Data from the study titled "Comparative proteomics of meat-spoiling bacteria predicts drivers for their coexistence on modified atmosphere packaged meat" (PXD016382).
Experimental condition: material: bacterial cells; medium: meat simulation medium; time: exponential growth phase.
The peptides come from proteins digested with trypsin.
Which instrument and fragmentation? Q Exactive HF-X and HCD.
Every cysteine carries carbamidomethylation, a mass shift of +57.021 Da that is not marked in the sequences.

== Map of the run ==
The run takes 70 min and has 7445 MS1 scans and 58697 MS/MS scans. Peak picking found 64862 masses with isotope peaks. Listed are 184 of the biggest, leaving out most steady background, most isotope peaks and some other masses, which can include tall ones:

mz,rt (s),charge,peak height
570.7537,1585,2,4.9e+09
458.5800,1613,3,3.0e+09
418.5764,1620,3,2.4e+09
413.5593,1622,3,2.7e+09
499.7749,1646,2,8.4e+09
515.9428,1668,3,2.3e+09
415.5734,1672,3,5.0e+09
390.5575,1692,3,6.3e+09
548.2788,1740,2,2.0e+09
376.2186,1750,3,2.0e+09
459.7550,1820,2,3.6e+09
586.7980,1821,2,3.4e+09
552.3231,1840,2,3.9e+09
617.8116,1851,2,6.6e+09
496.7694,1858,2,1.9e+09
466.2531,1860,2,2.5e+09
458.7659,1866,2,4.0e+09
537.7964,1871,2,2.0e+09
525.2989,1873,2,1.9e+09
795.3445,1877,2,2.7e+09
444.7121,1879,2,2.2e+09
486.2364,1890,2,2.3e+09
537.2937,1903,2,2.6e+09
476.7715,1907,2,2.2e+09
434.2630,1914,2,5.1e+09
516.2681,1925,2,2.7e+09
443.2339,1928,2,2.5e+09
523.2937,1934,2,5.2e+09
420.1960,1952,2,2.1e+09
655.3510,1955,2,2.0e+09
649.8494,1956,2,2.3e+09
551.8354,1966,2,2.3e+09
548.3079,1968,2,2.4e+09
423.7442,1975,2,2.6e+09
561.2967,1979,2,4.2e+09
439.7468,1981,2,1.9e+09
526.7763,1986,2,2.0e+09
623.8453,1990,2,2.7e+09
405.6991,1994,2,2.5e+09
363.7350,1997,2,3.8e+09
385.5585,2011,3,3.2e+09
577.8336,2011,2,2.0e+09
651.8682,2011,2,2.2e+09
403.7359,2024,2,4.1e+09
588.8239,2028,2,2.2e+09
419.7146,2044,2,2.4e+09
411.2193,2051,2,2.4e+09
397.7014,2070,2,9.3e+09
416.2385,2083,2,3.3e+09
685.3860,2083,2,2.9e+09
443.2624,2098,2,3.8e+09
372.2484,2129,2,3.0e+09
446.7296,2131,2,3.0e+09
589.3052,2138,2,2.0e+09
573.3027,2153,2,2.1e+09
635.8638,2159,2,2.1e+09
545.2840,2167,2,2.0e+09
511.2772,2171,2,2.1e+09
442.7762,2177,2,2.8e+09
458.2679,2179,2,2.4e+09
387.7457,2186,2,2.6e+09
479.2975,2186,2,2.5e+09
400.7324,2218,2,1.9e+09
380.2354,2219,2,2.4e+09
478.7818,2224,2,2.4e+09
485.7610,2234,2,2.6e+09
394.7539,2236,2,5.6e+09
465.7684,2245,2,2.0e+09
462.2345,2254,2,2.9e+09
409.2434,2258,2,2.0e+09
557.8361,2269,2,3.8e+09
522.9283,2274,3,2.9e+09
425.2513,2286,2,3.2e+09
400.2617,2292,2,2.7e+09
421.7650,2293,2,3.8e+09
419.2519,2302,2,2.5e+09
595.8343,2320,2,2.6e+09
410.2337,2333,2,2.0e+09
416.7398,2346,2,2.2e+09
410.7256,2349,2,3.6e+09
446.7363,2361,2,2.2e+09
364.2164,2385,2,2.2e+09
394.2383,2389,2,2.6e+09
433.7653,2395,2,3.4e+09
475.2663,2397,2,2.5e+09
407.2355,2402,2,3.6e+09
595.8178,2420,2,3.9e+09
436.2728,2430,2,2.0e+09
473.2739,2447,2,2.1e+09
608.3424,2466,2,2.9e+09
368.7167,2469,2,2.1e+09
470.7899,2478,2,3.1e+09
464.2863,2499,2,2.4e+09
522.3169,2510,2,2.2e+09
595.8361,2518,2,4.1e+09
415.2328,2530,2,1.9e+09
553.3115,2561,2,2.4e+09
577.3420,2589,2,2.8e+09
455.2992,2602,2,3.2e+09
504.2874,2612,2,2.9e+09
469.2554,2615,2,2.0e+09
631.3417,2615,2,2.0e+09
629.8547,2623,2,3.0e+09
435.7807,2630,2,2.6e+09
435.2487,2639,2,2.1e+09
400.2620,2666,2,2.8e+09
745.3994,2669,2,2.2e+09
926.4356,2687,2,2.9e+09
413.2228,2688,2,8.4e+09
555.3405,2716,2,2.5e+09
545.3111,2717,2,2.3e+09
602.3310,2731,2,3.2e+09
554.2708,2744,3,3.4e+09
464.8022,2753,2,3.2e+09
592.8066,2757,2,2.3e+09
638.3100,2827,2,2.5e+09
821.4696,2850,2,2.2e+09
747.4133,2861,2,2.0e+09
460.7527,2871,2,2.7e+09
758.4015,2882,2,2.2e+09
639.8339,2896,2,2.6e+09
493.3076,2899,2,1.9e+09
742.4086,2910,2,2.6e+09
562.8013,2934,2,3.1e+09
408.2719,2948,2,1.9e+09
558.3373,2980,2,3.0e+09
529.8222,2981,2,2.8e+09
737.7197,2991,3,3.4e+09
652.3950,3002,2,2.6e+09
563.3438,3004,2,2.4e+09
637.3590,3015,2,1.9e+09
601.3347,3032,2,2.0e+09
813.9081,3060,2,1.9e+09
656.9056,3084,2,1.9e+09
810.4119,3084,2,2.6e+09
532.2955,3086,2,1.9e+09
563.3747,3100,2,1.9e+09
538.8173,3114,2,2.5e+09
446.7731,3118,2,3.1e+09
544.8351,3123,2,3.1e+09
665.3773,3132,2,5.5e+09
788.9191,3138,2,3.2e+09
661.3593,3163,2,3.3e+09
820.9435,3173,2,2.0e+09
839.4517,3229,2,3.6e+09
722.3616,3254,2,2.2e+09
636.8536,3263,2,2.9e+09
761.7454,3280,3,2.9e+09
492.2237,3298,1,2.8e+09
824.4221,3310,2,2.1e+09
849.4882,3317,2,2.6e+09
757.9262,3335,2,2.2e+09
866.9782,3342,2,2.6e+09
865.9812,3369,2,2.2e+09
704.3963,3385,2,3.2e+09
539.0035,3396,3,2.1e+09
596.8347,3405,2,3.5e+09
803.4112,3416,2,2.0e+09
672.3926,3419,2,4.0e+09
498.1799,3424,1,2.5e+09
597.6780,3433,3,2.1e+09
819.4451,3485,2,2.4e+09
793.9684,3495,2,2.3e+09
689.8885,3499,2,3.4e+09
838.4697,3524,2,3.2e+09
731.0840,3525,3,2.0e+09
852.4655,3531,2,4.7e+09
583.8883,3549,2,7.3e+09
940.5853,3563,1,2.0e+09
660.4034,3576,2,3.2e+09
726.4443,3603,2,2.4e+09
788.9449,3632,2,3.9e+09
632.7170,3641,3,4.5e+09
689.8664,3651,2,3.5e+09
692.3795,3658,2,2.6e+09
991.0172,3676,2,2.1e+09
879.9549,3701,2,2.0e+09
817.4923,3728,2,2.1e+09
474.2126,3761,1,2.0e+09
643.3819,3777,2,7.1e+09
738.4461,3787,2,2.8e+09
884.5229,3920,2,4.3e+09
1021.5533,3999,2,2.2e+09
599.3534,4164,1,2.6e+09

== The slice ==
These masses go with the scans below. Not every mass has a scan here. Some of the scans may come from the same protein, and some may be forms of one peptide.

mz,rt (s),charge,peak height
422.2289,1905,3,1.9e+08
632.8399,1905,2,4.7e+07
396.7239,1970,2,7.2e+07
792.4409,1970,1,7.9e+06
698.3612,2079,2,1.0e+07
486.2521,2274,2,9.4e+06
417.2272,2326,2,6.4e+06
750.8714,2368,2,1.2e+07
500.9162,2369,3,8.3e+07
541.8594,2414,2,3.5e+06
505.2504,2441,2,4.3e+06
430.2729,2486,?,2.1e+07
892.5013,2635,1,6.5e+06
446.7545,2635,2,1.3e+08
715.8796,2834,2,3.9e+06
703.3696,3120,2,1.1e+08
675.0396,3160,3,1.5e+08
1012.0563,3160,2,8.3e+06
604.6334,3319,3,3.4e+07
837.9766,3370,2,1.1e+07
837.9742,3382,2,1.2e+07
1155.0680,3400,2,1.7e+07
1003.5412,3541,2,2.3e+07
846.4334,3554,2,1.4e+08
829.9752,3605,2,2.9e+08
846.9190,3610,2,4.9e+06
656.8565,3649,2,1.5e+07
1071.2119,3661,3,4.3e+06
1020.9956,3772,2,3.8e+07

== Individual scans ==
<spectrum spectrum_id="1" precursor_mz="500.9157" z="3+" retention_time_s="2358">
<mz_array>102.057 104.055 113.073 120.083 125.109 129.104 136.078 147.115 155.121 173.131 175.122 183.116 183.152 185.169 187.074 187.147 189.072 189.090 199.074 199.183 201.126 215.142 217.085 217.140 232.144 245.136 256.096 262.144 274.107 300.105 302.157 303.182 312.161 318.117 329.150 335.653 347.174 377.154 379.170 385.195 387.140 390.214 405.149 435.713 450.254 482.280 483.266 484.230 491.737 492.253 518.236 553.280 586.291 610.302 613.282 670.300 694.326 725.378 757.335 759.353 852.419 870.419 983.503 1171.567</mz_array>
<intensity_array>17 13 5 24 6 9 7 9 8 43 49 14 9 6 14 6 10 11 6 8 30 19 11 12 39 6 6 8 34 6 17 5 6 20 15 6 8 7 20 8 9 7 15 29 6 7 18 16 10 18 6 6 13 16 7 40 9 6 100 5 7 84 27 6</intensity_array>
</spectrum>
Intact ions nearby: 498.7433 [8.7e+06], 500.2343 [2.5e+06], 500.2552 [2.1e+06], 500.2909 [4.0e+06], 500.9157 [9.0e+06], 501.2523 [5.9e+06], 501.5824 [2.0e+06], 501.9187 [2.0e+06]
Labelled peaks: y1+ +R at 175.122 | y2+ +G at 232.144 | y3+ +D at 347.174 | y4+ +H at 484.230 | y5+ +E at 613.282 | y6+ +G at 670.300 | y6++ at 335.653 | y7+ +S at 757.335 | y7++ at 379.170 | y8+ +L at 870.419 | y8++ at 435.713 | y9+ +I at 983.503 | y9++ at 492.253 | y11+ +GM at 1171.567 | y11++ at 586.291 | y13++ +SE at 694.326 | b2+ +LS at 201.126 | b5+ +EGM at 518.236 | b2-H2O+ at 183.116 | b3-H2O+ at 312.161 | a2+ at 173.131 | internal EG at 187.074 | internal GM at 189.072 | internal SE-CO at 189.090 | internal SE-H2O at 199.074 | internal SE at 217.085 | internal MI-CO at 217.140 | internal MI at 245.136 | internal SEG-H2O at 256.096 | internal SEG at 274.107 | internal EGM-H2O at 300.105 | internal GMI at 302.157 | internal EGM at 318.117 | internal SEGM at 405.149 | imm(E) at 102.057 | imm(M) at 104.055
Candidates, best first:
1) LSEGMILSGEHDGR (confident)

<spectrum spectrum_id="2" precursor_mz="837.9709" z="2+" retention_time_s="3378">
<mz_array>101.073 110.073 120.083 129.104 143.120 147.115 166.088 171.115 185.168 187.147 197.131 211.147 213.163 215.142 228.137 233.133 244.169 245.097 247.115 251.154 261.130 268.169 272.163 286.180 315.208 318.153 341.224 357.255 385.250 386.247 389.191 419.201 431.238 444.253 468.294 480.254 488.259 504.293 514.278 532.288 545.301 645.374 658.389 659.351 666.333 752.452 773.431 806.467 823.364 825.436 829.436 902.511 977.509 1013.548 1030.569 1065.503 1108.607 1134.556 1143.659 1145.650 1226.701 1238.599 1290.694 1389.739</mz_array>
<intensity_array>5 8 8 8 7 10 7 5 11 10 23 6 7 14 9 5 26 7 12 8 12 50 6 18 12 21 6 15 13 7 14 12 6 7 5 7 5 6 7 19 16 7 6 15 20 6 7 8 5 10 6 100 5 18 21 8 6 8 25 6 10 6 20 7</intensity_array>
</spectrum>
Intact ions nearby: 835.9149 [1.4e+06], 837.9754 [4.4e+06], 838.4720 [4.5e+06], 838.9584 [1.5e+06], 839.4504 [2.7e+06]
Labelled peaks: y1+ +K at 147.115 | y2+ +P at 244.169 | y3+ +A at 315.208 | y4+ +E at 444.253 | y5+ +T at 545.301 | y6+ +L at 658.389 | y8+ +PF at 902.511 | y9+ +Q at 1030.569 | y10+ +L at 1143.659 | y11+ +M(ox) at 1290.694 | b2+ +IT at 215.142 | b3+ +A at 286.180 | b4+ +V at 385.250 | b5+ +M(ox) at 532.288 | b6+ +L at 645.374 | b7+ +Q at 773.431 | y1-H2O+ at 129.104 | y9-NH3+ at 1013.548 | y11-CH4SO+ at 1226.701 | b2-H2O+ at 197.131 | b3-H2O+ at 268.169 | b5-H2O+ at 514.278 | a2+ at 187.147 | a4+ at 357.255 | a5+ at 504.293 | internal AV-CO at 143.120 | internal AV at 171.115 | internal M(ox)L-CO at 233.133 | internal VM(ox) at 247.115 | internal M(ox)L at 261.130 | internal TAV at 272.163 | internal AVM(ox) at 318.153 | internal M(ox)LQ at 389.191 | internal TAVM(ox) at 419.201 | internal AVM(ox)L at 431.238 | internal VM(ox)LQ at 488.259 | internal PFLTEA at 659.351 | imm(Q) at 101.073 | imm(F) at 120.083
Candidates, best first:
1) ITAVM(ox)LQPFLTEAPK (confident)

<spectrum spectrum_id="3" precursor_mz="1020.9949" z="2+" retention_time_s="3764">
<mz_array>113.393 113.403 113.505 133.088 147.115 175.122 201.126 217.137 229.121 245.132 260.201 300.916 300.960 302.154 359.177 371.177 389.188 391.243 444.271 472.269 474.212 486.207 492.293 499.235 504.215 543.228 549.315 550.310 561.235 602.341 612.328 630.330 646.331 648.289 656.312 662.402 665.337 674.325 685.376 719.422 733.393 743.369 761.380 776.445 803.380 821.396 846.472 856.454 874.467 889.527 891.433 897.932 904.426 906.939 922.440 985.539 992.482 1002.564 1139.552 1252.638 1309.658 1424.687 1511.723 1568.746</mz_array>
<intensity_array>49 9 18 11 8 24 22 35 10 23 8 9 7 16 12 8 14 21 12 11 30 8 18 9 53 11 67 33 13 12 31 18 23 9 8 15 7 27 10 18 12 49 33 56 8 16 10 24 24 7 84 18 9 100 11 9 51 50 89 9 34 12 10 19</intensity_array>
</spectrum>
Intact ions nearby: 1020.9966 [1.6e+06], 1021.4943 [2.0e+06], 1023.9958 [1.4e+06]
Labelled peaks: y1+ +R at 175.122 | y4+ +FID at 550.310 | y5+ +D at 665.337 | y7+ +PE at 891.433 | y8+ +T at 992.482 | y9+ +F at 1139.552 | y10+ +I at 1252.638 | y11+ +G at 1309.658 | y12+ +D at 1424.687 | y13+ +S at 1511.723 | y14+ +G at 1568.746 | y16++ +PF at 906.939 | b2+ +EV at 229.121 | y11-H2O++ at 646.331 | y16-H2O++ at 897.932 | a2+ at 201.126 | internal PFG at 302.154 | internal PFGS at 389.188 | internal PFGSD at 504.215 | internal PFGSDG at 561.235
Candidates, best first:
1) EVPFGSDGIFTPEDFIDR (confident)

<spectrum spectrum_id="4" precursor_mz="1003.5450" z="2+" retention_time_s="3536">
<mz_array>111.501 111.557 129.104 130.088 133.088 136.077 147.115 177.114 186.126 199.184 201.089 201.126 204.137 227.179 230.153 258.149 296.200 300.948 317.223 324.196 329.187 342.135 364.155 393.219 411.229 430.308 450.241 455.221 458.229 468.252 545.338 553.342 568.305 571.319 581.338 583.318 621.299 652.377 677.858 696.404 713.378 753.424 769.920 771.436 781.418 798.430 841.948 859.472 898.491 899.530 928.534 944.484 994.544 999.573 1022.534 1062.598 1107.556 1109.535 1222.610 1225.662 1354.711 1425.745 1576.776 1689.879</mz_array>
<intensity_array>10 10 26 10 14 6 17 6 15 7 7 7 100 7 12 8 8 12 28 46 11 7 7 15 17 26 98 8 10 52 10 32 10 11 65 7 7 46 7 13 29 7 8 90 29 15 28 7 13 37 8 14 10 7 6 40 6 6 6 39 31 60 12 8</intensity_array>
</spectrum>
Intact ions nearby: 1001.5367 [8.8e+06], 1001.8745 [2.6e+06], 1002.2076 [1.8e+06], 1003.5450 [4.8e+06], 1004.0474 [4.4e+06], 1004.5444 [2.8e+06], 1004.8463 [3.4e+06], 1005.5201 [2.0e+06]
Labelled peaks: y1+ +K at 147.115 | y2+ +G at 204.137 | y3+ +I at 317.223 | y4+ +L at 430.308 | y5+ +D at 545.338 | y7+ +PE at 771.436 | y8+ +K at 899.530 | y9+ +Y at 1062.598 | y10+ +Y at 1225.662 | y11+ +E at 1354.711 | y11++ at 677.858 | y12+ +A at 1425.745 | y12++ at 713.378 | y13++ +I at 769.920 | y14++ +G at 798.430 | y15++ +S at 841.948 | y16++ +I at 898.491 | b3+ +(pyro)-QVI at 324.196 | b4+ +S at 411.229 | b5+ +G at 468.252 | b6+ +I at 581.338 | b7+ +A at 652.377 | b8+ +E at 781.418 | b9+ +Y at 944.484 | b10+ +Y at 1107.556 | b14+ at 1576.776 | y1-H2O+ at 129.104 | y1-NH3+ at 130.088 | y2-H2O+ at 186.126 | y7-H2O+ at 753.424 | b4-H2O+ at 393.219 | b5-H2O+ at 450.241 | a3+ at 296.200 | a6+ at 553.342 | parent-H2O++ at 994.544 | internal LI-CO at 199.184 | internal AE at 201.089 | internal IS at 201.126 | internal LI at 227.179 | internal ISG at 258.149 | internal SGIA at 329.187 | internal PED at 342.135 | internal AEY at 364.155 | internal PEDL at 455.221 | internal PEDLI at 568.305 | imm(Y) at 136.077
Candidates, best first:
1) (pyro)-QVISGIAEYYKPEDLIGK (confident)

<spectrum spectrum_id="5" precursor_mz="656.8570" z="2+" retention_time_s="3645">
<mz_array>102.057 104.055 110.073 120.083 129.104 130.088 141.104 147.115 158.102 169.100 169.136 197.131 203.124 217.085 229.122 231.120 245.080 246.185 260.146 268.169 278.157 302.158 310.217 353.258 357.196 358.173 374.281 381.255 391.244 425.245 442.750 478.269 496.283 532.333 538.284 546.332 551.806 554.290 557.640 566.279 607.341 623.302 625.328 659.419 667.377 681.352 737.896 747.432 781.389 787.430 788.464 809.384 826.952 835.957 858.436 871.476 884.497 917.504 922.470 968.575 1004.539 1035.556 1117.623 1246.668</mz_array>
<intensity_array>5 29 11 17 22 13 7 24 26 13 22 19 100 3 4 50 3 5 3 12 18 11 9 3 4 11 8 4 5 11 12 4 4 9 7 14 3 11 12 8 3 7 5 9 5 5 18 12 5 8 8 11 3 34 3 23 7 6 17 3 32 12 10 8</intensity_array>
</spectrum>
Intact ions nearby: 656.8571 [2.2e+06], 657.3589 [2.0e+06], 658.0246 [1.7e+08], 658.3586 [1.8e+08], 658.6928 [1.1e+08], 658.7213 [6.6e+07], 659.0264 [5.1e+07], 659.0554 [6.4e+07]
Labelled peaks: y1+ +K at 147.115 | y2+ +M at 278.157 | y3+ +L at 391.244 | y6+ +GWL at 747.432 | y7+ +H at 884.497 | y7++ at 442.750 | y8++ +A at 478.269 | y9++ +F at 551.806 | b5+ at 566.279 | b6+ +G at 623.302 | b7+ +W at 809.384 | b8+ +L at 922.470 | b9+ +L at 1035.556 | y1-H2O+ at 129.104 | y1-NH3+ at 130.088 | y2-H2O+ at 260.146 | a5+ at 538.284 | a7+ at 781.389 | internal GWL at 357.196 | imm(M) at 104.055 | imm(H) at 110.073 | imm(F) at 120.083
Candidates, best first:
1) (pyro)-QVFAHGWLLMK (confident)

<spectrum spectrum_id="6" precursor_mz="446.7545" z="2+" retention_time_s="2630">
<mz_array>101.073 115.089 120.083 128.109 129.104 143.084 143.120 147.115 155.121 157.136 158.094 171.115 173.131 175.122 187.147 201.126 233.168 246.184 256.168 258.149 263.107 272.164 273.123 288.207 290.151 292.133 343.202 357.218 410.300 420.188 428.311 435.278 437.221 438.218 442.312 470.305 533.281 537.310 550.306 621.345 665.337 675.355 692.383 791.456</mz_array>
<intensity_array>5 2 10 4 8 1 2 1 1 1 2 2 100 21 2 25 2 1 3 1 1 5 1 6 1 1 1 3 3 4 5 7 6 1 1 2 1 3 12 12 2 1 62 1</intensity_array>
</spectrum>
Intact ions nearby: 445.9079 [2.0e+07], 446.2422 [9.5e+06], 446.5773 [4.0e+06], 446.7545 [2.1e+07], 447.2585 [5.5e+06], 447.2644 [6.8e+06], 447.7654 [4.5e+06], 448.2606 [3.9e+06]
Labelled peaks: y1+ +R at 175.122 | y2+ +D at 290.151 | y3+ +F at 437.221 | y4+ +I at 550.306 | y5+ +A at 621.345 | y6+ +A at 692.383 | y7+ +V at 791.456 | b2+ +TV at 201.126 | b3+ +A at 272.164 | b4+ +A at 343.202 | y1-NH3+ at 158.094 | y2-NH3+ at 273.123 | y4-NH3+ at 533.281 | y6-NH3+ at 675.355 | a2+ at 173.131 | internal AA-CO at 115.089 | internal AA at 143.084 | internal VA-CO at 143.120 | internal VA at 171.115 | internal AAI at 256.168 | internal FD at 263.107 | imm(F) at 120.083
Candidates, best first:
1) TVAAIFDR (confident)
Probably mixed in: KLDISNDDFIR [z=3] - y2+ at 288.207 | b3+ at 357.218 | y3+ at 435.278 | b4+ at 470.305 | y5+ at 665.337

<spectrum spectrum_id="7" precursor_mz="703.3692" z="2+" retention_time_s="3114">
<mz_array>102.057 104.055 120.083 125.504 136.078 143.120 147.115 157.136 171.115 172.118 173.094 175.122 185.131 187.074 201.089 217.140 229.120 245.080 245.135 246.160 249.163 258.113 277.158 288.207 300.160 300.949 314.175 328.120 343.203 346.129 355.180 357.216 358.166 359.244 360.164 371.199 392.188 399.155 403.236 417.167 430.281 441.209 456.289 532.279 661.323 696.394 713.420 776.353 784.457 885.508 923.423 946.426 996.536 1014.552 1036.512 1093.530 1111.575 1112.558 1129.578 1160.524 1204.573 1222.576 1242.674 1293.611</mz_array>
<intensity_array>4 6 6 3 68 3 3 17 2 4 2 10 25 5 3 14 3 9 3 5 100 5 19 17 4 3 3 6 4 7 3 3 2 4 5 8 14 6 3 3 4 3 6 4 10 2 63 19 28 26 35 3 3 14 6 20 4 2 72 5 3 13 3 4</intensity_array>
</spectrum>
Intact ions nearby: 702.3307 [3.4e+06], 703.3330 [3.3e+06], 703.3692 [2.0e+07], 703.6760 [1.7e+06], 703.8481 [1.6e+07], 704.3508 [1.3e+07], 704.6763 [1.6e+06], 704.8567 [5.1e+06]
Labelled peaks: y1+ +R at 175.122 | y2+ +A at 246.160 | y3+ +L at 359.244 | y4+ +A at 430.281 | y6+ +PW at 713.420 | y6++ at 357.216 | y7+ +A at 784.457 | y8+ +T at 885.508 | y9+ +E at 1014.552 | y10+ +D at 1129.578 | y11+ +I at 1242.674 | b2+ +YI at 277.158 | b3+ +D at 392.188 | y6-NH3+ at 696.394 | y9-H2O+ at 996.536 | y10-H2O+ at 1111.575 | y10-NH3+ at 1112.558 | a2+ at 249.163 | internal TA at 173.094 | internal ID at 229.120 | internal DE at 245.080 | internal DET-H2O at 328.120 | internal DET at 346.129 | internal APW at 355.180 | internal IDE at 358.166 | internal DETA at 417.167 | imm(E) at 102.057 | imm(Y) at 136.078
Candidates, best first:
1) YIDETAPWALAR (confident)
Probably mixed in: LAEGLFDEEDLR [z=2] - b2+ at 185.131 | y2+ at 288.207 | b3+ at 314.175 | b4+ at 371.199 | y3+ at 403.236 | y4+ at 532.279 | y5+ at 661.323 | y6+ at 776.353 | y7+ at 923.423 | y8+ at 1036.512 | y9+ at 1093.530 | y10+ at 1222.576 | y11+ at 1293.611

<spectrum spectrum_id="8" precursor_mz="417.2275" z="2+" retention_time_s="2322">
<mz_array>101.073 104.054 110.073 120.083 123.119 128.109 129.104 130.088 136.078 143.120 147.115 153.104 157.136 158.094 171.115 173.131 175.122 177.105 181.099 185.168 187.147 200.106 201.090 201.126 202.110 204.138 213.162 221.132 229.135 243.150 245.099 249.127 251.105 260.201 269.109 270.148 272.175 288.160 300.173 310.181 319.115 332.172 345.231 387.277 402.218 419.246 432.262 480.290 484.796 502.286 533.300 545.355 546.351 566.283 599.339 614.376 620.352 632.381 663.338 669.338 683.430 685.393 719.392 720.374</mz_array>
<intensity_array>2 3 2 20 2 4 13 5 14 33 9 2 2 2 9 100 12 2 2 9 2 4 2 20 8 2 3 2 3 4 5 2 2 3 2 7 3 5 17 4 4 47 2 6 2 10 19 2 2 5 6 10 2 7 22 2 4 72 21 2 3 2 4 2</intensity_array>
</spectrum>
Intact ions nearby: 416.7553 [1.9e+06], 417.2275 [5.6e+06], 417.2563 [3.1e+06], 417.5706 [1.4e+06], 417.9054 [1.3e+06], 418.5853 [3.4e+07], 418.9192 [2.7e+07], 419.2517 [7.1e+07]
Labelled peaks: y1+ +R at 175.122 | y2+ +P at 272.175 | y3+ +F at 419.246 | y4+ +M(ox) at 566.283 | y5+ +P at 663.338 | y5++ at 332.172 | b2+ +AV at 171.115 | y1-NH3+ at 158.094 | y3-NH3+ at 402.218 | y4-CH4SO+ at 502.286 | y5-CH4SO+ at 599.339 | y5-CH4SO++ at 300.173 | b2-H2O+ at 153.104 | a2+ at 143.120 | imm(M) at 104.054 | imm(F) at 120.083
Candidates, best first:
1) AVPM(ox)FPR (confident)

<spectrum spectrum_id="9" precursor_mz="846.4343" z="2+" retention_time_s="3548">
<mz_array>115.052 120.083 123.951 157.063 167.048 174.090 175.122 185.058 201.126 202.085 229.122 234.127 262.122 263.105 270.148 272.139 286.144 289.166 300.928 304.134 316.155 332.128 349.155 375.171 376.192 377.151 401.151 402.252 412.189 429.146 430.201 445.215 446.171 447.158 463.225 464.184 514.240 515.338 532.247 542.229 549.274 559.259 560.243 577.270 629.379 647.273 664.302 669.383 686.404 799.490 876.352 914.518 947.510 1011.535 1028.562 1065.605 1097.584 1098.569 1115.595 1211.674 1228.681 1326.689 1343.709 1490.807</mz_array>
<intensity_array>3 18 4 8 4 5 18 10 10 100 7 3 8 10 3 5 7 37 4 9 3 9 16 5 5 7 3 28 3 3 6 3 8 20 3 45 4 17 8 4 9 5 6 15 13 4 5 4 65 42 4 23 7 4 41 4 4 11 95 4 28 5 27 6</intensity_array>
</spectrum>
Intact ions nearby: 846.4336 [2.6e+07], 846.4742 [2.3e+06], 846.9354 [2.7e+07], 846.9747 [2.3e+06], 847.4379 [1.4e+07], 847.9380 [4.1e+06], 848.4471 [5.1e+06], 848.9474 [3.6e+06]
Labelled peaks: y1+ +R at 175.122 | y2+ +N at 289.166 | y3+ +L at 402.252 | y4+ +L at 515.338 | y5+ +N at 629.379 | y6+ +G at 686.404 | y7+ +L at 799.490 | y8+ +D at 914.518 | y9+ +N at 1028.562 | y10+ +S at 1115.595 | y11+ +L at 1228.681 | y12+ +D at 1343.709 | b2+ +SN at 202.085 | b3+ +F at 349.155 | b4+ +D at 464.184 | b5+ +L at 577.270 | b6+ +S at 664.302 | y2-NH3+ at 272.139 | y6-NH3+ at 669.383 | y9-NH3+ at 1011.535 | y10-H2O+ at 1097.584 | y10-NH3+ at 1098.569 | y12-NH3+ at 1326.689 | b2-NH3+ at 185.058 | b3-NH3+ at 332.128 | b4-H2O+ at 446.171 | b4-NH3+ at 447.158 | b5-H2O+ at 559.259 | b5-NH3+ at 560.243 | b6-NH3+ at 647.273 | b8-NH3+ at 876.352 | a2+ at 174.090 | a5+ at 549.274 | internal LS at 201.126 | internal DL at 229.122 | internal NF-CO at 234.127 | internal NF at 262.122 | internal FD at 263.105 | internal DLG at 286.144 | internal DLS at 316.155 | internal FDL at 376.192 | internal NFD at 377.151 | internal DLSN at 430.201 | internal FDLS at 463.225 | imm(F) at 120.083
Candidates, best first:
1) SNFDLSNDLGNLLNR (confident)

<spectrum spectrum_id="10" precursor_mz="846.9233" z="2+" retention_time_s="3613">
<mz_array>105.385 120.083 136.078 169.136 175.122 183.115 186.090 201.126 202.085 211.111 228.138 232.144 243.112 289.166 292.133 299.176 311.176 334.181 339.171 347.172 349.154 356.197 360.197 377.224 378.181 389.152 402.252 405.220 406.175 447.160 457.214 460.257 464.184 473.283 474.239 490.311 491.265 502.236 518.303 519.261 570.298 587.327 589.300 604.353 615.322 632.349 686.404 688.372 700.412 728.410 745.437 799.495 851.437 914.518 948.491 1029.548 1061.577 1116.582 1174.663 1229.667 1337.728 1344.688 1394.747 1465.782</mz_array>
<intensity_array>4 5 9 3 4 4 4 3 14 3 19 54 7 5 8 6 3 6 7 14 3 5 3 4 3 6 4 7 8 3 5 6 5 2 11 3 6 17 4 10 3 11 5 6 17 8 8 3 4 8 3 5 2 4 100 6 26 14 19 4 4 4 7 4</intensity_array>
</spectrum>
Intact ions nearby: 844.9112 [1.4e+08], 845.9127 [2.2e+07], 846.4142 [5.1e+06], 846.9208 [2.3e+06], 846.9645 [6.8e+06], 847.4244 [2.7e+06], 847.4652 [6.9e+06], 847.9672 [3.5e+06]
Against scan 9, the neutral mass is about 0.98 Da heavier. The peaks in common include scan 9's b3+, b4+, y1+, y2+, y3+, y6+, y7+ and y8+. Moved by the same mass: scan 9's y9+ to 1029.548, y10+ to 1116.582, y11+ to 1229.667, y12+ to 1344.688.
Labelled peaks: y1+ +R at 175.122 | y2+ +N at 289.166 | y3+ +L at 402.252 | y6+ +GNL at 686.404 | y7+ +L at 799.495 | y8+ +D at 914.518 | y9+ +N(deam) at 1029.548 | y10+ +S at 1116.582 | y11+ +L at 1229.667 | y12+ +D at 1344.688 | b2+ +SN at 202.085 | b3+ +F at 349.154 | b4+ +D at 464.184 | b4-NH3+ at 447.160 | imm(F) at 120.083
Candidates, best first:
1) SNFDLSN(deam)DLGNLLNR (confident)

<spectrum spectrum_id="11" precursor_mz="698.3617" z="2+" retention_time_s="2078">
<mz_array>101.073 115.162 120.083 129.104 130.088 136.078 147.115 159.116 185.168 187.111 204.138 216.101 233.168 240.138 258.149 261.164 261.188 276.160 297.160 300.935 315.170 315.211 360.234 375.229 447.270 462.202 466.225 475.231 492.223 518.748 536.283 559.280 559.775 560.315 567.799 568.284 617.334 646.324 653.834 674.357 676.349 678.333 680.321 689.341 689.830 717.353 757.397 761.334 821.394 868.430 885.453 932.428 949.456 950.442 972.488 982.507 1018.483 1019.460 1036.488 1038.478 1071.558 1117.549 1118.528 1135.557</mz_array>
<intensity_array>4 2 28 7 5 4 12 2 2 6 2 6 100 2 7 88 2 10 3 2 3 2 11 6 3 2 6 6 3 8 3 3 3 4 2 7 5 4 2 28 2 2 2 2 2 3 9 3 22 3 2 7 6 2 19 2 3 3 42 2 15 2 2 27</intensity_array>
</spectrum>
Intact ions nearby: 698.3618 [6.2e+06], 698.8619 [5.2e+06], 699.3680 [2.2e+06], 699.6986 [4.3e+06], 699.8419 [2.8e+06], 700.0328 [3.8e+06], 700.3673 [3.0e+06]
Labelled peaks: y1+ +K at 147.115 | y2+ +E at 276.160 | y3+ +V at 375.229 | y5+ +GQ at 560.315 | y6+ +G at 617.334 | y7+ +G at 674.357 | y8+ +M(ox) at 821.394 | y9+ +Q at 949.456 | y9++ at 475.231 | y10+ +S at 1036.488 | y10++ at 518.748 | y11+ +V at 1135.557 | y11++ at 568.284 | b2+ +FI at 261.164 | b3+ +V at 360.234 | b4+ +S at 447.270 | y1-H2O+ at 129.104 | y1-NH3+ at 130.088 | y2-H2O+ at 258.149 | y8-CH4SO+ at 757.397 | y9-CH4SO+ at 885.453 | y9-NH3+ at 932.428 | y9-H2O++ at 466.225 | y10-CH4SO+ at 972.488 | y10-H2O+ at 1018.483 | y10-NH3+ at 1019.460 | y11-CH4SO+ at 1071.558 | y11-H2O+ at 1117.549 | y11-NH3+ at 1118.528 | y11-CH4SO++ at 536.283 | y11-H2O++ at 559.280 | y11-NH3++ at 559.775 | a2+ at 233.168 | internal VS-CO at 159.116 | internal VS at 187.111 | internal SQ at 216.101 | internal VSQ-H2O at 297.160 | internal VSQ at 315.170 | imm(Q) at 101.073 | imm(F) at 120.083
Candidates, best first:
1) FIVSQM(ox)GGGQVEK (confident)

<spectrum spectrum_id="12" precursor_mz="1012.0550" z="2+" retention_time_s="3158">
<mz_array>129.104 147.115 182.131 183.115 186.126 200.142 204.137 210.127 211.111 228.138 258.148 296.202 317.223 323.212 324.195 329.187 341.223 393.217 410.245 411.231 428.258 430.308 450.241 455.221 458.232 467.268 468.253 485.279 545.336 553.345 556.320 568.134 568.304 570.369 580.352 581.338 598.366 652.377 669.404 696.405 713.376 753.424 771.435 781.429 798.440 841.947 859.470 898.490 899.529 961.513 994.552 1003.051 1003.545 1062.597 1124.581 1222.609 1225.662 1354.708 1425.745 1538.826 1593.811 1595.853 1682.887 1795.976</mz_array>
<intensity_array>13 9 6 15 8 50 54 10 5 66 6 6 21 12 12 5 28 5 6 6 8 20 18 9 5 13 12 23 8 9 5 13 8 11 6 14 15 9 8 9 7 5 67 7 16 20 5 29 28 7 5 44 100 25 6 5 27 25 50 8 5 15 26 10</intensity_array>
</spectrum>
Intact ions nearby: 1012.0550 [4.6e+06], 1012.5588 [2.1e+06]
Compared with scan 4, the neutral mass is about 17.02 Da heavier. Shared peaks include scan 4's y8+, y9+, y10+, y11+, y12+, y12++, y15++ and y16++. Shifted by that mass: scan 4's b3+ to 341.223, b4+ to 428.258, b5+ to 485.279, b6+ to 598.366, b7+ to 669.404.
Labelled peaks: y1+ +K at 147.115 | y2+ +G at 204.137 | y3+ +I at 317.223 | y4+ +L at 430.308 | y5+ +D at 545.336 | y7+ +PE at 771.435 | y8+ +K at 899.529 | y9+ +Y at 1062.597 | y10+ +Y at 1225.662 | y11+ +E at 1354.708 | y12+ +A at 1425.745 | y12++ at 713.376 | y13+ +I at 1538.826 | y14+ +G at 1595.853 | y15+ +S at 1682.887 | y15++ at 841.947 | y16+ +I at 1795.976 | y16++ at 898.490 | b2+ +QV at 228.138 | b3+ +I at 341.223 | b4+ +S at 428.258 | b5+ +G at 485.279 | b6+ +I at 598.366 | b7+ +A at 669.404 | b8+ +E at 798.440 | b9+ +Y at 961.513 | b10+ +Y at 1124.581 | b14+ at 1593.811 | y1-H2O+ at 129.104 | y2-H2O+ at 186.126 | y7-H2O+ at 753.424 | b2-H2O+ at 210.127 | b2-NH3+ at 211.111 | b3-H2O+ at 323.212 | b3-NH3+ at 324.195 | b4-H2O+ at 410.245 | b4-NH3+ at 411.231 | b5-H2O+ at 467.268 | b5-NH3+ at 468.253 | b6-H2O+ at 580.352 | b6-NH3+ at 581.338 | b7-NH3+ at 652.377 | a2+ at 200.142 | a6+ at 570.369 | parent-H2O++ at 1003.051 | parent-NH3++ at 1003.545 | internal ISG at 258.148 | internal SGIA at 329.187 | internal PEDL at 455.221 | internal PEDLI at 568.304
Candidates, best first:
1) QVISGIAEYYKPEDLIGK (confident)

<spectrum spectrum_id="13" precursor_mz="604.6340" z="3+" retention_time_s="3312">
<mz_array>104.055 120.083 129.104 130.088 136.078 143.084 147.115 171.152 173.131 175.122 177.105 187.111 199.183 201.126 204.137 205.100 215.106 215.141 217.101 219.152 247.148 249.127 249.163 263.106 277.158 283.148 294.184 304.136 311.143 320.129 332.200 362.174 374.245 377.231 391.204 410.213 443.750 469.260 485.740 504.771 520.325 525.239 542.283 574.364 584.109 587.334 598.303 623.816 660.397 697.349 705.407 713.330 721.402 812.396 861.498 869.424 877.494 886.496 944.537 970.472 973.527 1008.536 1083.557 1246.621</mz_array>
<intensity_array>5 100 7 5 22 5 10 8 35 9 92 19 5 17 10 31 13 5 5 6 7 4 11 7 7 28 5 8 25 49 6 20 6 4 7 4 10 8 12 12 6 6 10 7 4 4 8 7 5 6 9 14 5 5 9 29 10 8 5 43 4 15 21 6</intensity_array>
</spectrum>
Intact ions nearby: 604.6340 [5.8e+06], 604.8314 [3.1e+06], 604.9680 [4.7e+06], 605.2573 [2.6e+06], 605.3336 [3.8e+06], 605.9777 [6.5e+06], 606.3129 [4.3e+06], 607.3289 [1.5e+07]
Labelled peaks: y1+ +K at 147.115 | y3+ +GQ at 332.200 | y4+ +H at 469.260 | y5+ +E at 598.303 | y6+ +D at 713.330 | y7+ +V at 812.396 | y8+ +G at 869.424 | y9+ +T at 970.472 | y9++ at 485.740 | y10+ +L at 1083.557 | y10++ at 542.283 | y11+ +Y at 1246.621 | y11++ at 623.816 | y12++ +F at 697.349 | b2+ +GF at 205.100 | b3+ +D at 320.129 | y1-H2O+ at 129.104 | y1-NH3+ at 130.088 | a2+ at 177.105 | internal DV-CO at 187.111 | internal DV at 215.106 | internal LT at 215.141 | internal VF-CO at 219.152 | internal VF at 247.148 | internal YL-CO at 249.163 | internal FD at 263.106 | internal YL at 277.158 | internal FY-CO at 283.148 | internal FY at 311.143 | internal FDV at 362.174 | internal VFY at 410.213 | internal DVFY at 525.239 | imm(F) at 120.083 | imm(Y) at 136.078
Candidates, best first:
1) GFDVFYLTGVDEHGQK (confident)
Probably mixed in: SIM(ox)GVMSLGIGK [z=2] - b2+ at 201.126 | y2+ at 204.137 | y4+ at 374.245 | y6+ at 574.364 | y7+ at 705.407 | y9+ at 861.498 | y10+ at 1008.536

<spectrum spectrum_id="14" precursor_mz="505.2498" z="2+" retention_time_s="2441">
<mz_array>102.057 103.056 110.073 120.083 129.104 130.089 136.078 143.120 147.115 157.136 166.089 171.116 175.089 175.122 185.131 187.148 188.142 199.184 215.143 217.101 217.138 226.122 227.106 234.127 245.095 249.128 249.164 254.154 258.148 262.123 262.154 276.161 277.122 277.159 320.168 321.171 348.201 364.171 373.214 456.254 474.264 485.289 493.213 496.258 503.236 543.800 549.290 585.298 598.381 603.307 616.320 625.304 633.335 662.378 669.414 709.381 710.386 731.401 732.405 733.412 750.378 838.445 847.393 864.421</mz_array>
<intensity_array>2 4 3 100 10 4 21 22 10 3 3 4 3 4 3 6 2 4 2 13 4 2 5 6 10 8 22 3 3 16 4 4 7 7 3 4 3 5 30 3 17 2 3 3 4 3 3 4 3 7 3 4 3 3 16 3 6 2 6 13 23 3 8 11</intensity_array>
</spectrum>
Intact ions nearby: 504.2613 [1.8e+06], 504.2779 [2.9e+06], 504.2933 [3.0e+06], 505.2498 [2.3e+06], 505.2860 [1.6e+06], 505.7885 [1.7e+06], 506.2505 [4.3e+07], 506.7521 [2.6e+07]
Labelled peaks: y1+ +F at 166.089 | b4+ at 503.236 | b5+ +I at 616.320 | b2-NH3+ at 226.122 | imm(F) at 120.083
Candidates, best first:
1) KNEMINNF (doubtful)

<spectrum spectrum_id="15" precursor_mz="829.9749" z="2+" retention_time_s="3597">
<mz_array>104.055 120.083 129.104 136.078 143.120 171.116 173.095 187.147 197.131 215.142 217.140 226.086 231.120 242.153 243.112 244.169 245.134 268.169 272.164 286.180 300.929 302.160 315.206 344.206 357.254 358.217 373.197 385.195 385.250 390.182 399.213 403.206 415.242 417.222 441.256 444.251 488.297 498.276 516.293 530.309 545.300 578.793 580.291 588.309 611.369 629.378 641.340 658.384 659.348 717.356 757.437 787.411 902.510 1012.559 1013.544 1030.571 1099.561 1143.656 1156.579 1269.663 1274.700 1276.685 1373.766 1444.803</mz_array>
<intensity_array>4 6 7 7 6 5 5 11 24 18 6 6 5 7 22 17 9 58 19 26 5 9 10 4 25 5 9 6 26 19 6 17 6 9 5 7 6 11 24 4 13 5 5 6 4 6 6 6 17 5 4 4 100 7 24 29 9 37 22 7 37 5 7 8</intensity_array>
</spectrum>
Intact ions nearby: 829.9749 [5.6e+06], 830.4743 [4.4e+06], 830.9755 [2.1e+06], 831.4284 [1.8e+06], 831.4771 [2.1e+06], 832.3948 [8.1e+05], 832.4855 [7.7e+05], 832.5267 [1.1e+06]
Against scan 2, the neutral mass is about 15.99 Da lighter. The peaks in common include that scan's y2+, y3+, y4+, y5+, y6+, y8+, y9+ and y10+. Shifted by that mass: that scan's b5+ to 516.293, b6+ to 629.378, b7+ to 757.437, y11+ to 1274.700.
Labelled peaks: y2+ +PK at 244.169 | y3+ +A at 315.206 | y4+ +E at 444.251 | y5+ +T at 545.300 | y6+ +L at 658.384 | y8+ +PF at 902.510 | y9+ +Q at 1030.571 | y10+ +L at 1143.656 | y11+ +M at 1274.700 | y12+ +V at 1373.766 | y13+ +A at 1444.803 | b2+ +IT at 215.142 | b3+ +A at 286.180 | b4+ +V at 385.250 | b5+ +M at 516.293 | b6+ +L at 629.378 | b7+ +Q at 757.437 | y1-H2O+ at 129.104 | y9-H2O+ at 1012.559 | y9-NH3+ at 1013.544 | b2-H2O+ at 197.131 | b3-H2O+ at 268.169 | b5-H2O+ at 498.276 | b6-H2O+ at 611.369 | a2+ at 187.147 | a4+ at 357.254 | a5+ at 488.297 | internal AV-CO at 143.120 | internal AV at 171.116 | internal TA at 173.095 | internal ML-CO at 217.140 | internal VM at 231.120 | internal LQ at 242.153 | internal ML at 245.134 | internal TAV at 272.164 | internal AVM at 302.160 | internal VML at 344.206 | internal PFL at 358.217 | internal MLQ at 373.197 | internal TAVM at 403.206 | internal AVML at 415.242 | internal PFLTE at 588.309 | internal PFLTEA at 659.348 | imm(M) at 104.055 | imm(F) at 120.083
Candidates, best first:
1) ITAVMLQPFLTEAPK (confident)

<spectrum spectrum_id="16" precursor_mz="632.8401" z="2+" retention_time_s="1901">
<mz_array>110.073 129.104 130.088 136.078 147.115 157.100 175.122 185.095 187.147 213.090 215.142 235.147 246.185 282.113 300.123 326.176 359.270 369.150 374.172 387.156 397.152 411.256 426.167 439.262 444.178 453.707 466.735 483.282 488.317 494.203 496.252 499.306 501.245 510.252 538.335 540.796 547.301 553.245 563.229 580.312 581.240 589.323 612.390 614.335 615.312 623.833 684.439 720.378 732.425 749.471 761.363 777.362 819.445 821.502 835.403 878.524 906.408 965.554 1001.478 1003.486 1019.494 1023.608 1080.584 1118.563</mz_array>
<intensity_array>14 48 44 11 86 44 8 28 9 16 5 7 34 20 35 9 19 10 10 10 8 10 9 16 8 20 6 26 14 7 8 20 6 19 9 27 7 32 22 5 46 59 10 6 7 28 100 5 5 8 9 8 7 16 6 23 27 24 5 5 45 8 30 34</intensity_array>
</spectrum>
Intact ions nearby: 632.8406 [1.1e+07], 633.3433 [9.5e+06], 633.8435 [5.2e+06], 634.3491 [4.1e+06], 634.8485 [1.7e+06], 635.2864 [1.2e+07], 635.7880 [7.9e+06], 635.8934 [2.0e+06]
Labelled peaks: y1+ +K at 147.115 | y2+ +V at 246.185 | y3+ +L at 359.270 | y4+ +E at 488.317 | y6+ +PV at 684.439 | y7+ +H at 821.502 | y7++ at 411.256 | y8+ +G at 878.524 | y9+ +S at 965.554 | y9++ at 483.282 | y10+ +D at 1080.584 | y10++ at 540.796 | y11++ +P at 589.323 | b2+ +SP at 185.095 | b3+ +D at 300.123 | b4+ +S at 387.156 | b5+ +G at 444.178 | b6+ +H at 581.240 | b8+ +PV at 777.362 | b9+ +E at 906.408 | b9++ at 453.707 | b10+ +L at 1019.494 | b10++ at 510.252 | b11+ +V at 1118.563 | y1-H2O+ at 129.104 | y1-NH3+ at 130.088 | y11-H2O++ at 580.312 | b3-H2O+ at 282.113 | b4-H2O+ at 369.150 | b5-H2O+ at 426.167 | b6-H2O+ at 563.229 | b10-H2O+ at 1001.478 | b10-H2O++ at 501.245 | a2+ at 157.100 | a6+ at 553.245 | parent-H2O++ at 623.833 | internal PD at 213.090 | internal PVE at 326.176 | internal DSGH at 397.152 | internal PVEL at 439.262 | internal PDSGH at 494.203 | internal PVELV at 538.335 | imm(H) at 110.073
Candidates, best first:
1) SPDSGHPVELVK (confident)

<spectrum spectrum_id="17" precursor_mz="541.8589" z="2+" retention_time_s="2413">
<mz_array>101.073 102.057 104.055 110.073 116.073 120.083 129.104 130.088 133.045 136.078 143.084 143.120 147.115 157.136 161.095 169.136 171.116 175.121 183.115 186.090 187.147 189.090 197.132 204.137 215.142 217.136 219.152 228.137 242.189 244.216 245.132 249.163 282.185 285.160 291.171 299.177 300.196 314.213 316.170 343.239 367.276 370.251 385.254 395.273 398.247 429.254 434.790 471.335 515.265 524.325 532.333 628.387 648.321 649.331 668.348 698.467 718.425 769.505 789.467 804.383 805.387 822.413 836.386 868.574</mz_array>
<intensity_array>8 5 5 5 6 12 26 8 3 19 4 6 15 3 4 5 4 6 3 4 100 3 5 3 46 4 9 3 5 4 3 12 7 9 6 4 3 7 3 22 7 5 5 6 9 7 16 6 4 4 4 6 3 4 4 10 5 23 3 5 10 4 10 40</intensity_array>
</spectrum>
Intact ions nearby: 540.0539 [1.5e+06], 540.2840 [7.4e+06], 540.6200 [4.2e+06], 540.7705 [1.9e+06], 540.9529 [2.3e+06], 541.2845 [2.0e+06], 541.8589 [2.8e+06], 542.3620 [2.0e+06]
Labelled peaks: y1+ +K at 147.115 | y3+ +PV at 343.239 | y4+ +K at 471.335 | y6+ +NL at 698.467 | y7+ +A at 769.505 | y7++ at 385.254 | y8+ +V at 868.574 | y8++ at 434.790 | b2+ +TI at 215.142 | b3+ +V at 314.213 | y1-H2O+ at 129.104 | y1-NH3+ at 130.088 | b2-H2O+ at 197.132 | a2+ at 187.147 | internal VA-CO at 143.120 | internal VA at 171.116 | internal AN at 186.090 | internal NL at 228.137 | internal LK at 242.189 | internal VAN at 285.160 | internal ANL at 299.177 | internal IVAN at 398.247
Candidates, best first:
1) TIVANLKPVK (confident)

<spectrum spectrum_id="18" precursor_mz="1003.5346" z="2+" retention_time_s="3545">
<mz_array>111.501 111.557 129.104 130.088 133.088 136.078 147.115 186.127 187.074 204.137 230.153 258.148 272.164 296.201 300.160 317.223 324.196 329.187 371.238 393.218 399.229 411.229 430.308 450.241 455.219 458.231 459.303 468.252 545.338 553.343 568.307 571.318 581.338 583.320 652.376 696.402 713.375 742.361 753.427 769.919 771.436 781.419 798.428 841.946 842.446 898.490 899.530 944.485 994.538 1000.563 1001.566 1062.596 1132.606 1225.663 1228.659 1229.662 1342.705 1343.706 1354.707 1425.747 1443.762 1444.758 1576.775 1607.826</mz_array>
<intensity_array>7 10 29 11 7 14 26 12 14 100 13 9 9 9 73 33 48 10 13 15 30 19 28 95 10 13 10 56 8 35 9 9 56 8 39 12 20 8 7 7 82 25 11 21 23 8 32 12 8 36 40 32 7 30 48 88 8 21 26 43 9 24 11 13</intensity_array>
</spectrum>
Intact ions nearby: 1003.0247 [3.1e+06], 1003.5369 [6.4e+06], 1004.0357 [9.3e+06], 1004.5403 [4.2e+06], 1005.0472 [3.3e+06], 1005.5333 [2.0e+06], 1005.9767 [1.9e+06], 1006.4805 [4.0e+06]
The same precursor as scan 4 and at about the same time. The peaks in common include that scan's y10+, y11+, y12+, y12++, y13++, y14++, y15++ and y16++.
Labelled peaks: y1+ +K at 147.115 | y2+ +G at 204.137 | y3+ +I at 317.223 | y4+ +L at 430.308 | y5+ +D at 545.338 | y7+ +PE at 771.436 | y8+ +K at 899.530 | y9+ +Y at 1062.596 | y10+ +Y at 1225.663 | y11+ +E at 1354.707 | y12+ +A at 1425.747 | y12++ at 713.375 | y13++ +I at 769.919 | y14++ +G at 798.428 | y15++ +S at 841.946 | y16++ +I at 898.490 | b3+ +(pyro)-QVI at 324.196 | b4+ +S at 411.229 | b5+ +G at 468.252 | b6+ +I at 581.338 | b7+ +A at 652.376 | b8+ +E at 781.419 | b9+ +Y at 944.485 | b14+ at 1576.775 | y1-H2O+ at 129.104 | y1-NH3+ at 130.088 | y2-H2O+ at 186.127 | y7-H2O+ at 753.427 | b4-H2O+ at 393.218 | b5-H2O+ at 450.241 | a3+ at 296.201 | a6+ at 553.343 | parent-H2O++ at 994.538 | internal ISG at 258.148 | internal SGIA at 329.187 | internal PEDL at 455.219 | internal PEDLI at 568.307 | imm(Y) at 136.078 | y15++ isotope at 842.446
Candidates, best first:
1) (pyro)-QVISGIAEYYKPEDLIGK (fairly confident)
Probably mixed in: GEIVYTNPMPMAELAQLK [z=2] - b2+ at 187.074 | b3+ at 300.160 | b4+ at 399.229 | y9+ at 1000.563 | y11+ at 1228.659 | y12+ at 1342.705 | y13+ at 1443.762

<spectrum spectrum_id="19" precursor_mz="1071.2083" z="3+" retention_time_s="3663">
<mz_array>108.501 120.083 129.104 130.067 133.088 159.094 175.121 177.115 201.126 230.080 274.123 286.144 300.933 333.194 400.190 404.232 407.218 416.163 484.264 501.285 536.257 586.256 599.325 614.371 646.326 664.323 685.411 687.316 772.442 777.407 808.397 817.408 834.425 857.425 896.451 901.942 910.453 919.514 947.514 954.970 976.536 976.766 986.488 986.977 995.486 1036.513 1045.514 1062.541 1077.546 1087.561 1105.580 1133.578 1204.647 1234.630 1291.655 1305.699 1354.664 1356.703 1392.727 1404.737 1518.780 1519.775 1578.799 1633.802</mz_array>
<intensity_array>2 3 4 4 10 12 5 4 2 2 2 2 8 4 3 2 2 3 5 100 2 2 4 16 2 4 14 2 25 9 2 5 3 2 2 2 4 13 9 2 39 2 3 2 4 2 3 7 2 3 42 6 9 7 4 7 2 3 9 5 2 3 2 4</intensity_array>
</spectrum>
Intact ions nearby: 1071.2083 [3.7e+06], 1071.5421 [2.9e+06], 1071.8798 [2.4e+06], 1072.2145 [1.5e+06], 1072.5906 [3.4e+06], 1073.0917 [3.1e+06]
Labelled peaks: y1+ +R at 175.121 | y3+ +GT at 333.194 | y4+ +A at 404.232 | y5+ +P at 501.285 | y6+ +I at 614.371 | y7+ +A at 685.411 | y8+ +S at 772.442 | y9+ +F at 919.514 | y10+ +G at 976.536 | y11+ +E at 1105.580 | y12+ +V at 1204.647 | y13+ +T at 1305.699 | y14+ +S at 1392.727 | y15+ +W at 1578.799 | b3+ +KMF at 407.218 | b4+ +E at 536.257 | b5+ +Q at 664.323 | b6+ +L at 777.407 | b7+ +G at 834.425 | b8+ +L at 947.514 | b9+ +D at 1062.541 | b10+ +A at 1133.578 | b11+ +T at 1234.630 | b12+ +G at 1291.655 | b12++ at 646.326 | b13+ +L at 1404.737 | b14+ +N at 1518.780 | b15+ +D at 1633.802 | b15++ at 817.408 | b16++ +W at 910.453 | y5-NH3+ at 484.264 | y11-H2O+ at 1087.561 | b9-NH3+ at 1045.514 | b15-H2O++ at 808.397 | b16-NH3++ at 901.942 | b18-H2O++ at 995.486 | internal TV at 201.126 | internal ND at 230.080 | internal WS at 274.123 | internal GLD at 286.144 | internal GLND at 400.190 | internal NDW at 416.163 | imm(F) at 120.083 | imm(W) at 159.094 | b14+ isotope at 1519.775
Candidates, best first:
1) KMFEQLGLDATGLNDWSTVEGFSAIPAGTR (confident)

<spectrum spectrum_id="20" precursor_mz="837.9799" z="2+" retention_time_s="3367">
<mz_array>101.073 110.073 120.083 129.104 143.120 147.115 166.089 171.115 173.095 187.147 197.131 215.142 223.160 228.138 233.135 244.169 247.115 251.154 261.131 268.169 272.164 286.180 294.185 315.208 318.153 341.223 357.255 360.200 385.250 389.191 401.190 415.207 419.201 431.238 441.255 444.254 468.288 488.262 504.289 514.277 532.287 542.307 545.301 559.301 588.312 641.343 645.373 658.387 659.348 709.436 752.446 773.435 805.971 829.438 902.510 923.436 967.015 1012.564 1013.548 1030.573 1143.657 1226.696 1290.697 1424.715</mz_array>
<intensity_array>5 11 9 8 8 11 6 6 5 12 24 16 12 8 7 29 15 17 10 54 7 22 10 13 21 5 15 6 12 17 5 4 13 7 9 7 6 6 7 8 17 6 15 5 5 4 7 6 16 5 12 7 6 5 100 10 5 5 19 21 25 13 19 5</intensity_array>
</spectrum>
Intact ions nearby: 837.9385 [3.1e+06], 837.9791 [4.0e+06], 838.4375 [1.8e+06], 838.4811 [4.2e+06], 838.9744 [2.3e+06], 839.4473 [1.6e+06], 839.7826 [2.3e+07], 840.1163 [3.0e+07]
The same precursor as scan 2 and at about the same time. Recurring here: that scan's y3+, y4+, y5+, y6+, y8+, y9+, y10+ and y11+.
Labelled peaks: y1+ +K at 147.115 | y2+ +P at 244.169 | y3+ +A at 315.208 | y4+ +E at 444.254 | y5+ +T at 545.301 | y6+ +L at 658.387 | y8+ +PF at 902.510 | y9+ +Q at 1030.573 | y10+ +L at 1143.657 | y11+ +M(ox) at 1290.697 | b2+ +IT at 215.142 | b3+ +A at 286.180 | b4+ +V at 385.250 | b5+ +M(ox) at 532.287 | b6+ +L at 645.373 | b7+ +Q at 773.435 | y1-H2O+ at 129.104 | y9-H2O+ at 1012.564 | y9-NH3+ at 1013.548 | y11-CH4SO+ at 1226.696 | b2-H2O+ at 197.131 | b3-H2O+ at 268.169 | b5-CH4SO+ at 468.288 | b5-H2O+ at 514.277 | b7-CH4SO+ at 709.436 | a2+ at 187.147 | a4+ at 357.255 | a5+ at 504.289 | parent-CH4SO++ at 805.971 | internal AV-CO at 143.120 | internal AV at 171.115 | internal TA at 173.095 | internal M(ox)L-CO at 233.135 | internal VM(ox) at 247.115 | internal M(ox)L at 261.131 | internal TAV at 272.164 | internal AVM(ox) at 318.153 | internal VM(ox)L at 360.200 | internal M(ox)LQ at 389.191 | internal TAVM(ox) at 419.201 | internal AVM(ox)L at 431.238 | internal VM(ox)LQ at 488.262 | internal PFLTE at 588.312 | internal PFLTEA at 659.348 | imm(Q) at 101.073 | imm(F) at 120.083
Candidates, best first:
1) ITAVM(ox)LQPFLTEAPK (fairly confident)
Probably mixed in: HLNDNITDPITFFK [z=2] - b2+ at 251.154 | y2+ at 294.185 | y3+ at 441.255 | y4+ at 542.307 | y6+ at 752.446 | b8+ at 923.436

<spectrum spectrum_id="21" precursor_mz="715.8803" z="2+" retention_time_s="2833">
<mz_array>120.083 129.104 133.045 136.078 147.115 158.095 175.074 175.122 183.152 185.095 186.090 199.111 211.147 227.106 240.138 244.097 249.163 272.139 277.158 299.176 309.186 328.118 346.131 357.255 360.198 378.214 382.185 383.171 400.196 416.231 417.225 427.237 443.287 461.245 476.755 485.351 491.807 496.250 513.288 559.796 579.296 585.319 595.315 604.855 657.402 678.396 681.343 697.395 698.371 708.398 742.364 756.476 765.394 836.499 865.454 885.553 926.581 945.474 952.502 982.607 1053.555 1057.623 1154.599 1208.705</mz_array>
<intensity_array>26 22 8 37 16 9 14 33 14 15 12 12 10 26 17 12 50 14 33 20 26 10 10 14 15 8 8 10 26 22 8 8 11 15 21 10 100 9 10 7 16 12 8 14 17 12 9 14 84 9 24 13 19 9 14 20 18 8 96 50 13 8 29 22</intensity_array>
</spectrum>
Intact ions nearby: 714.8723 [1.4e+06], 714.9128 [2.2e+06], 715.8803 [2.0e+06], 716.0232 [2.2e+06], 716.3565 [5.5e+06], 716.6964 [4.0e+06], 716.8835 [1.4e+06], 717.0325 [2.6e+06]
Labelled peaks: y1+ +R at 175.122 | y4+ +PSG at 416.231 | y5+ +Y at 579.296 | y6+ +Y at 742.364 | y8+ +PI at 952.502 | y8++ at 476.755 | y9+ +T at 1053.555 | y10+ +T at 1154.599 | b2+ +YL at 277.158 | y1-NH3+ at 158.095 | b3-H2O+ at 360.198 | b4-H2O+ at 461.245 | a2+ at 249.163 | imm(Y) at 136.078
Candidates, best first:
1) YLTTPIYYPSGR (confident)

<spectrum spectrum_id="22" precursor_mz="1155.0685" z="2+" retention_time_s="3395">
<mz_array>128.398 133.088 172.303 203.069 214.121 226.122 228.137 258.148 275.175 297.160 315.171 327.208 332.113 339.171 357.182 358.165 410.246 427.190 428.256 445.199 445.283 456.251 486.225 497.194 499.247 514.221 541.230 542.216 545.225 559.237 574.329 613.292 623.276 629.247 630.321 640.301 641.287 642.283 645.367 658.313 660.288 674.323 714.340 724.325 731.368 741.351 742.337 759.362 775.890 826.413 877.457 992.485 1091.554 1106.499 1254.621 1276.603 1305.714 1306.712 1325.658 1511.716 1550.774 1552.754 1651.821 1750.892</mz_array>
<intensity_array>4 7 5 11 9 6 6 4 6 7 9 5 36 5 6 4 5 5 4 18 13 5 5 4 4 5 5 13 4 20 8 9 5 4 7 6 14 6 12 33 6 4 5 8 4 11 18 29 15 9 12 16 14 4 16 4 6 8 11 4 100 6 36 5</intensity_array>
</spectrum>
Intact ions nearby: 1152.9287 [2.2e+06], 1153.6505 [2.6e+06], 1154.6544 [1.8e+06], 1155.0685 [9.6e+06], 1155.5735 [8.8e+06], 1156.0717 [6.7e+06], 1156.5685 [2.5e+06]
Labelled peaks: y2+ +QK at 275.175 | y4+ +GI at 445.283 | y5+ +E at 574.329 | y6+ +A at 645.367 | y8+ +TM at 877.457 | y9+ +D at 992.485 | y10+ +V at 1091.554 | y11+ +Y at 1254.621 | y12+ +A at 1325.658 | y14+ +PQ at 1550.774 | y14++ at 775.890 | y15+ +T at 1651.821 | y15++ at 826.413 | y16+ +V at 1750.892 | b2+ +SD at 203.069 | b3+ +E at 332.113 | b4+ +L at 445.199 | b6+ +NV at 658.313 | b7+ +T at 759.362 | y2-NH3+ at 258.148 | y4-NH3+ at 428.256 | b4-H2O+ at 427.190 | b5-H2O+ at 541.230 | b5-NH3+ at 542.216 | b6-H2O+ at 640.301 | b6-NH3+ at 641.287 | b7-H2O+ at 741.351 | b7-NH3+ at 742.337 | a6+ at 630.321 | a7+ at 731.368 | internal NV at 214.121 | internal PQ at 226.122 | internal LN at 228.137 | internal PQA at 297.160 | internal NVT at 315.171 | internal LNV at 327.208 | internal ELN-H2O at 339.171 | internal ELN at 357.182 | internal DEL at 358.165 | internal ELNV at 456.251 | internal PQAYVD at 674.323
Candidates, best first:
1) SDELNVTPQAYVDTMAEGIQK (confident)

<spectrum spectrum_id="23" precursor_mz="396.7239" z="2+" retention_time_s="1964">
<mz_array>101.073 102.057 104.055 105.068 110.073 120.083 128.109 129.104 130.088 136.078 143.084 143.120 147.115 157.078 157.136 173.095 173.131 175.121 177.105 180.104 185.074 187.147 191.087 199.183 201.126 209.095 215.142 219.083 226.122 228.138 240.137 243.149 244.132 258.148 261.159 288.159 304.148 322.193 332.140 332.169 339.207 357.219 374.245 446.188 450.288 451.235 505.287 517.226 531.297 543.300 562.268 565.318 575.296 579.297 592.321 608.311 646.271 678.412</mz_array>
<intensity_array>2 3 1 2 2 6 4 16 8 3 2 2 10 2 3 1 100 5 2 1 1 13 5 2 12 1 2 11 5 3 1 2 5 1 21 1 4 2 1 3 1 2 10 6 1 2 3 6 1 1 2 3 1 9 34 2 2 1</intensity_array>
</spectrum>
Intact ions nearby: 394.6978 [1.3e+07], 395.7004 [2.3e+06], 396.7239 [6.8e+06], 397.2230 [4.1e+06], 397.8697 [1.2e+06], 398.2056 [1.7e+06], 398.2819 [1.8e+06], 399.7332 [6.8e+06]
Labelled peaks: y1+ +K at 147.115 | y2+ +N at 261.159 | y3+ +I at 374.245 | y4+ +M at 505.287 | y5+ +S at 592.321 | b2+ +SI at 201.126 | b3+ +S at 288.159 | y1-H2O+ at 129.104 | y1-NH3+ at 130.088 | y2-H2O+ at 243.149 | y2-NH3+ at 244.132 | y3-NH3+ at 357.219 | y5-NH3+ at 575.296 | a2+ at 173.131 | internal SM-CO at 191.087 | internal SM at 219.083 | internal IN at 228.138 | internal ISM at 332.169 | imm(M) at 104.055
Candidates, best first:
1) SISMINK (confident)

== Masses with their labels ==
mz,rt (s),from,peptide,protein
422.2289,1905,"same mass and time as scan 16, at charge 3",SPDSGHPVELVK,metS
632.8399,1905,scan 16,SPDSGHPVELVK,metS
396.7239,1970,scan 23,SISMINK,metS
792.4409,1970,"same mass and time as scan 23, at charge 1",SISMINK,metS
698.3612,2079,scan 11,FIVSQM(ox)GGGQVEK,metS
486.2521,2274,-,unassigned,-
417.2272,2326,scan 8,AVPM(ox)FPR,metS
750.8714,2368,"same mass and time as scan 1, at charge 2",LSEGMILSGEHDGR,metS
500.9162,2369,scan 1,LSEGMILSGEHDGR,metS
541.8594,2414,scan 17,TIVANLKPVK,metS
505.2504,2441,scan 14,KNEMINNF (only a guess),"metS, if the peptide is right"
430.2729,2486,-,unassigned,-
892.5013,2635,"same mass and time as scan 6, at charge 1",TVAAIFDR,metS
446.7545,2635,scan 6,TVAAIFDR,metS
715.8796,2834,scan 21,YLTTPIYYPSGR,metS
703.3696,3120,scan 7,YIDETAPWALAR,metS
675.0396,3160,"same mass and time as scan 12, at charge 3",QVISGIAEYYKPEDLIGK,metS
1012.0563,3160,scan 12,QVISGIAEYYKPEDLIGK,metS
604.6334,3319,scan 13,GFDVFYLTGVDEHGQK,metS
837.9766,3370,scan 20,ITAVM(ox)LQPFLTEAPK,metS
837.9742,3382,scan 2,ITAVM(ox)LQPFLTEAPK,metS
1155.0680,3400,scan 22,SDELNVTPQAYVDTMAEGIQK,metS
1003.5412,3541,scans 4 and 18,(pyro)-QVISGIAEYYKPEDLIGK,metS
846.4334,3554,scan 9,SNFDLSNDLGNLLNR,metS
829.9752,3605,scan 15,ITAVMLQPFLTEAPK,metS
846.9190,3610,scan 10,SNFDLSN(deam)DLGNLLNR,metS
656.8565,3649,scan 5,(pyro)-QVFAHGWLLMK,metS
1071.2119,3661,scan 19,KMFEQLGLDATGLNDWSTVEGFSAIPAGTR,metS
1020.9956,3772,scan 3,EVPFGSDGIFTPEDFIDR,metS

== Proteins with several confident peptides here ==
- Scans 1, 2, 3, 4, 5, 6, 7, 8, 9, 10, 11, 12, 13, 15, 16, 17, 18, 19, 20, 21, 22 and 23: 17 peptides of Methionine--tRNA ligase (metS, A0A1D2KGM5). These scans cover residues 9-20, 43-58, 63-83, 106-113, 158-169, 298-308, 341-380, 437-448, 469-513, 518-524, 533-545, 600-617, 620-629 and 634-647 of its 664 residues. Scan 14 may belong here too.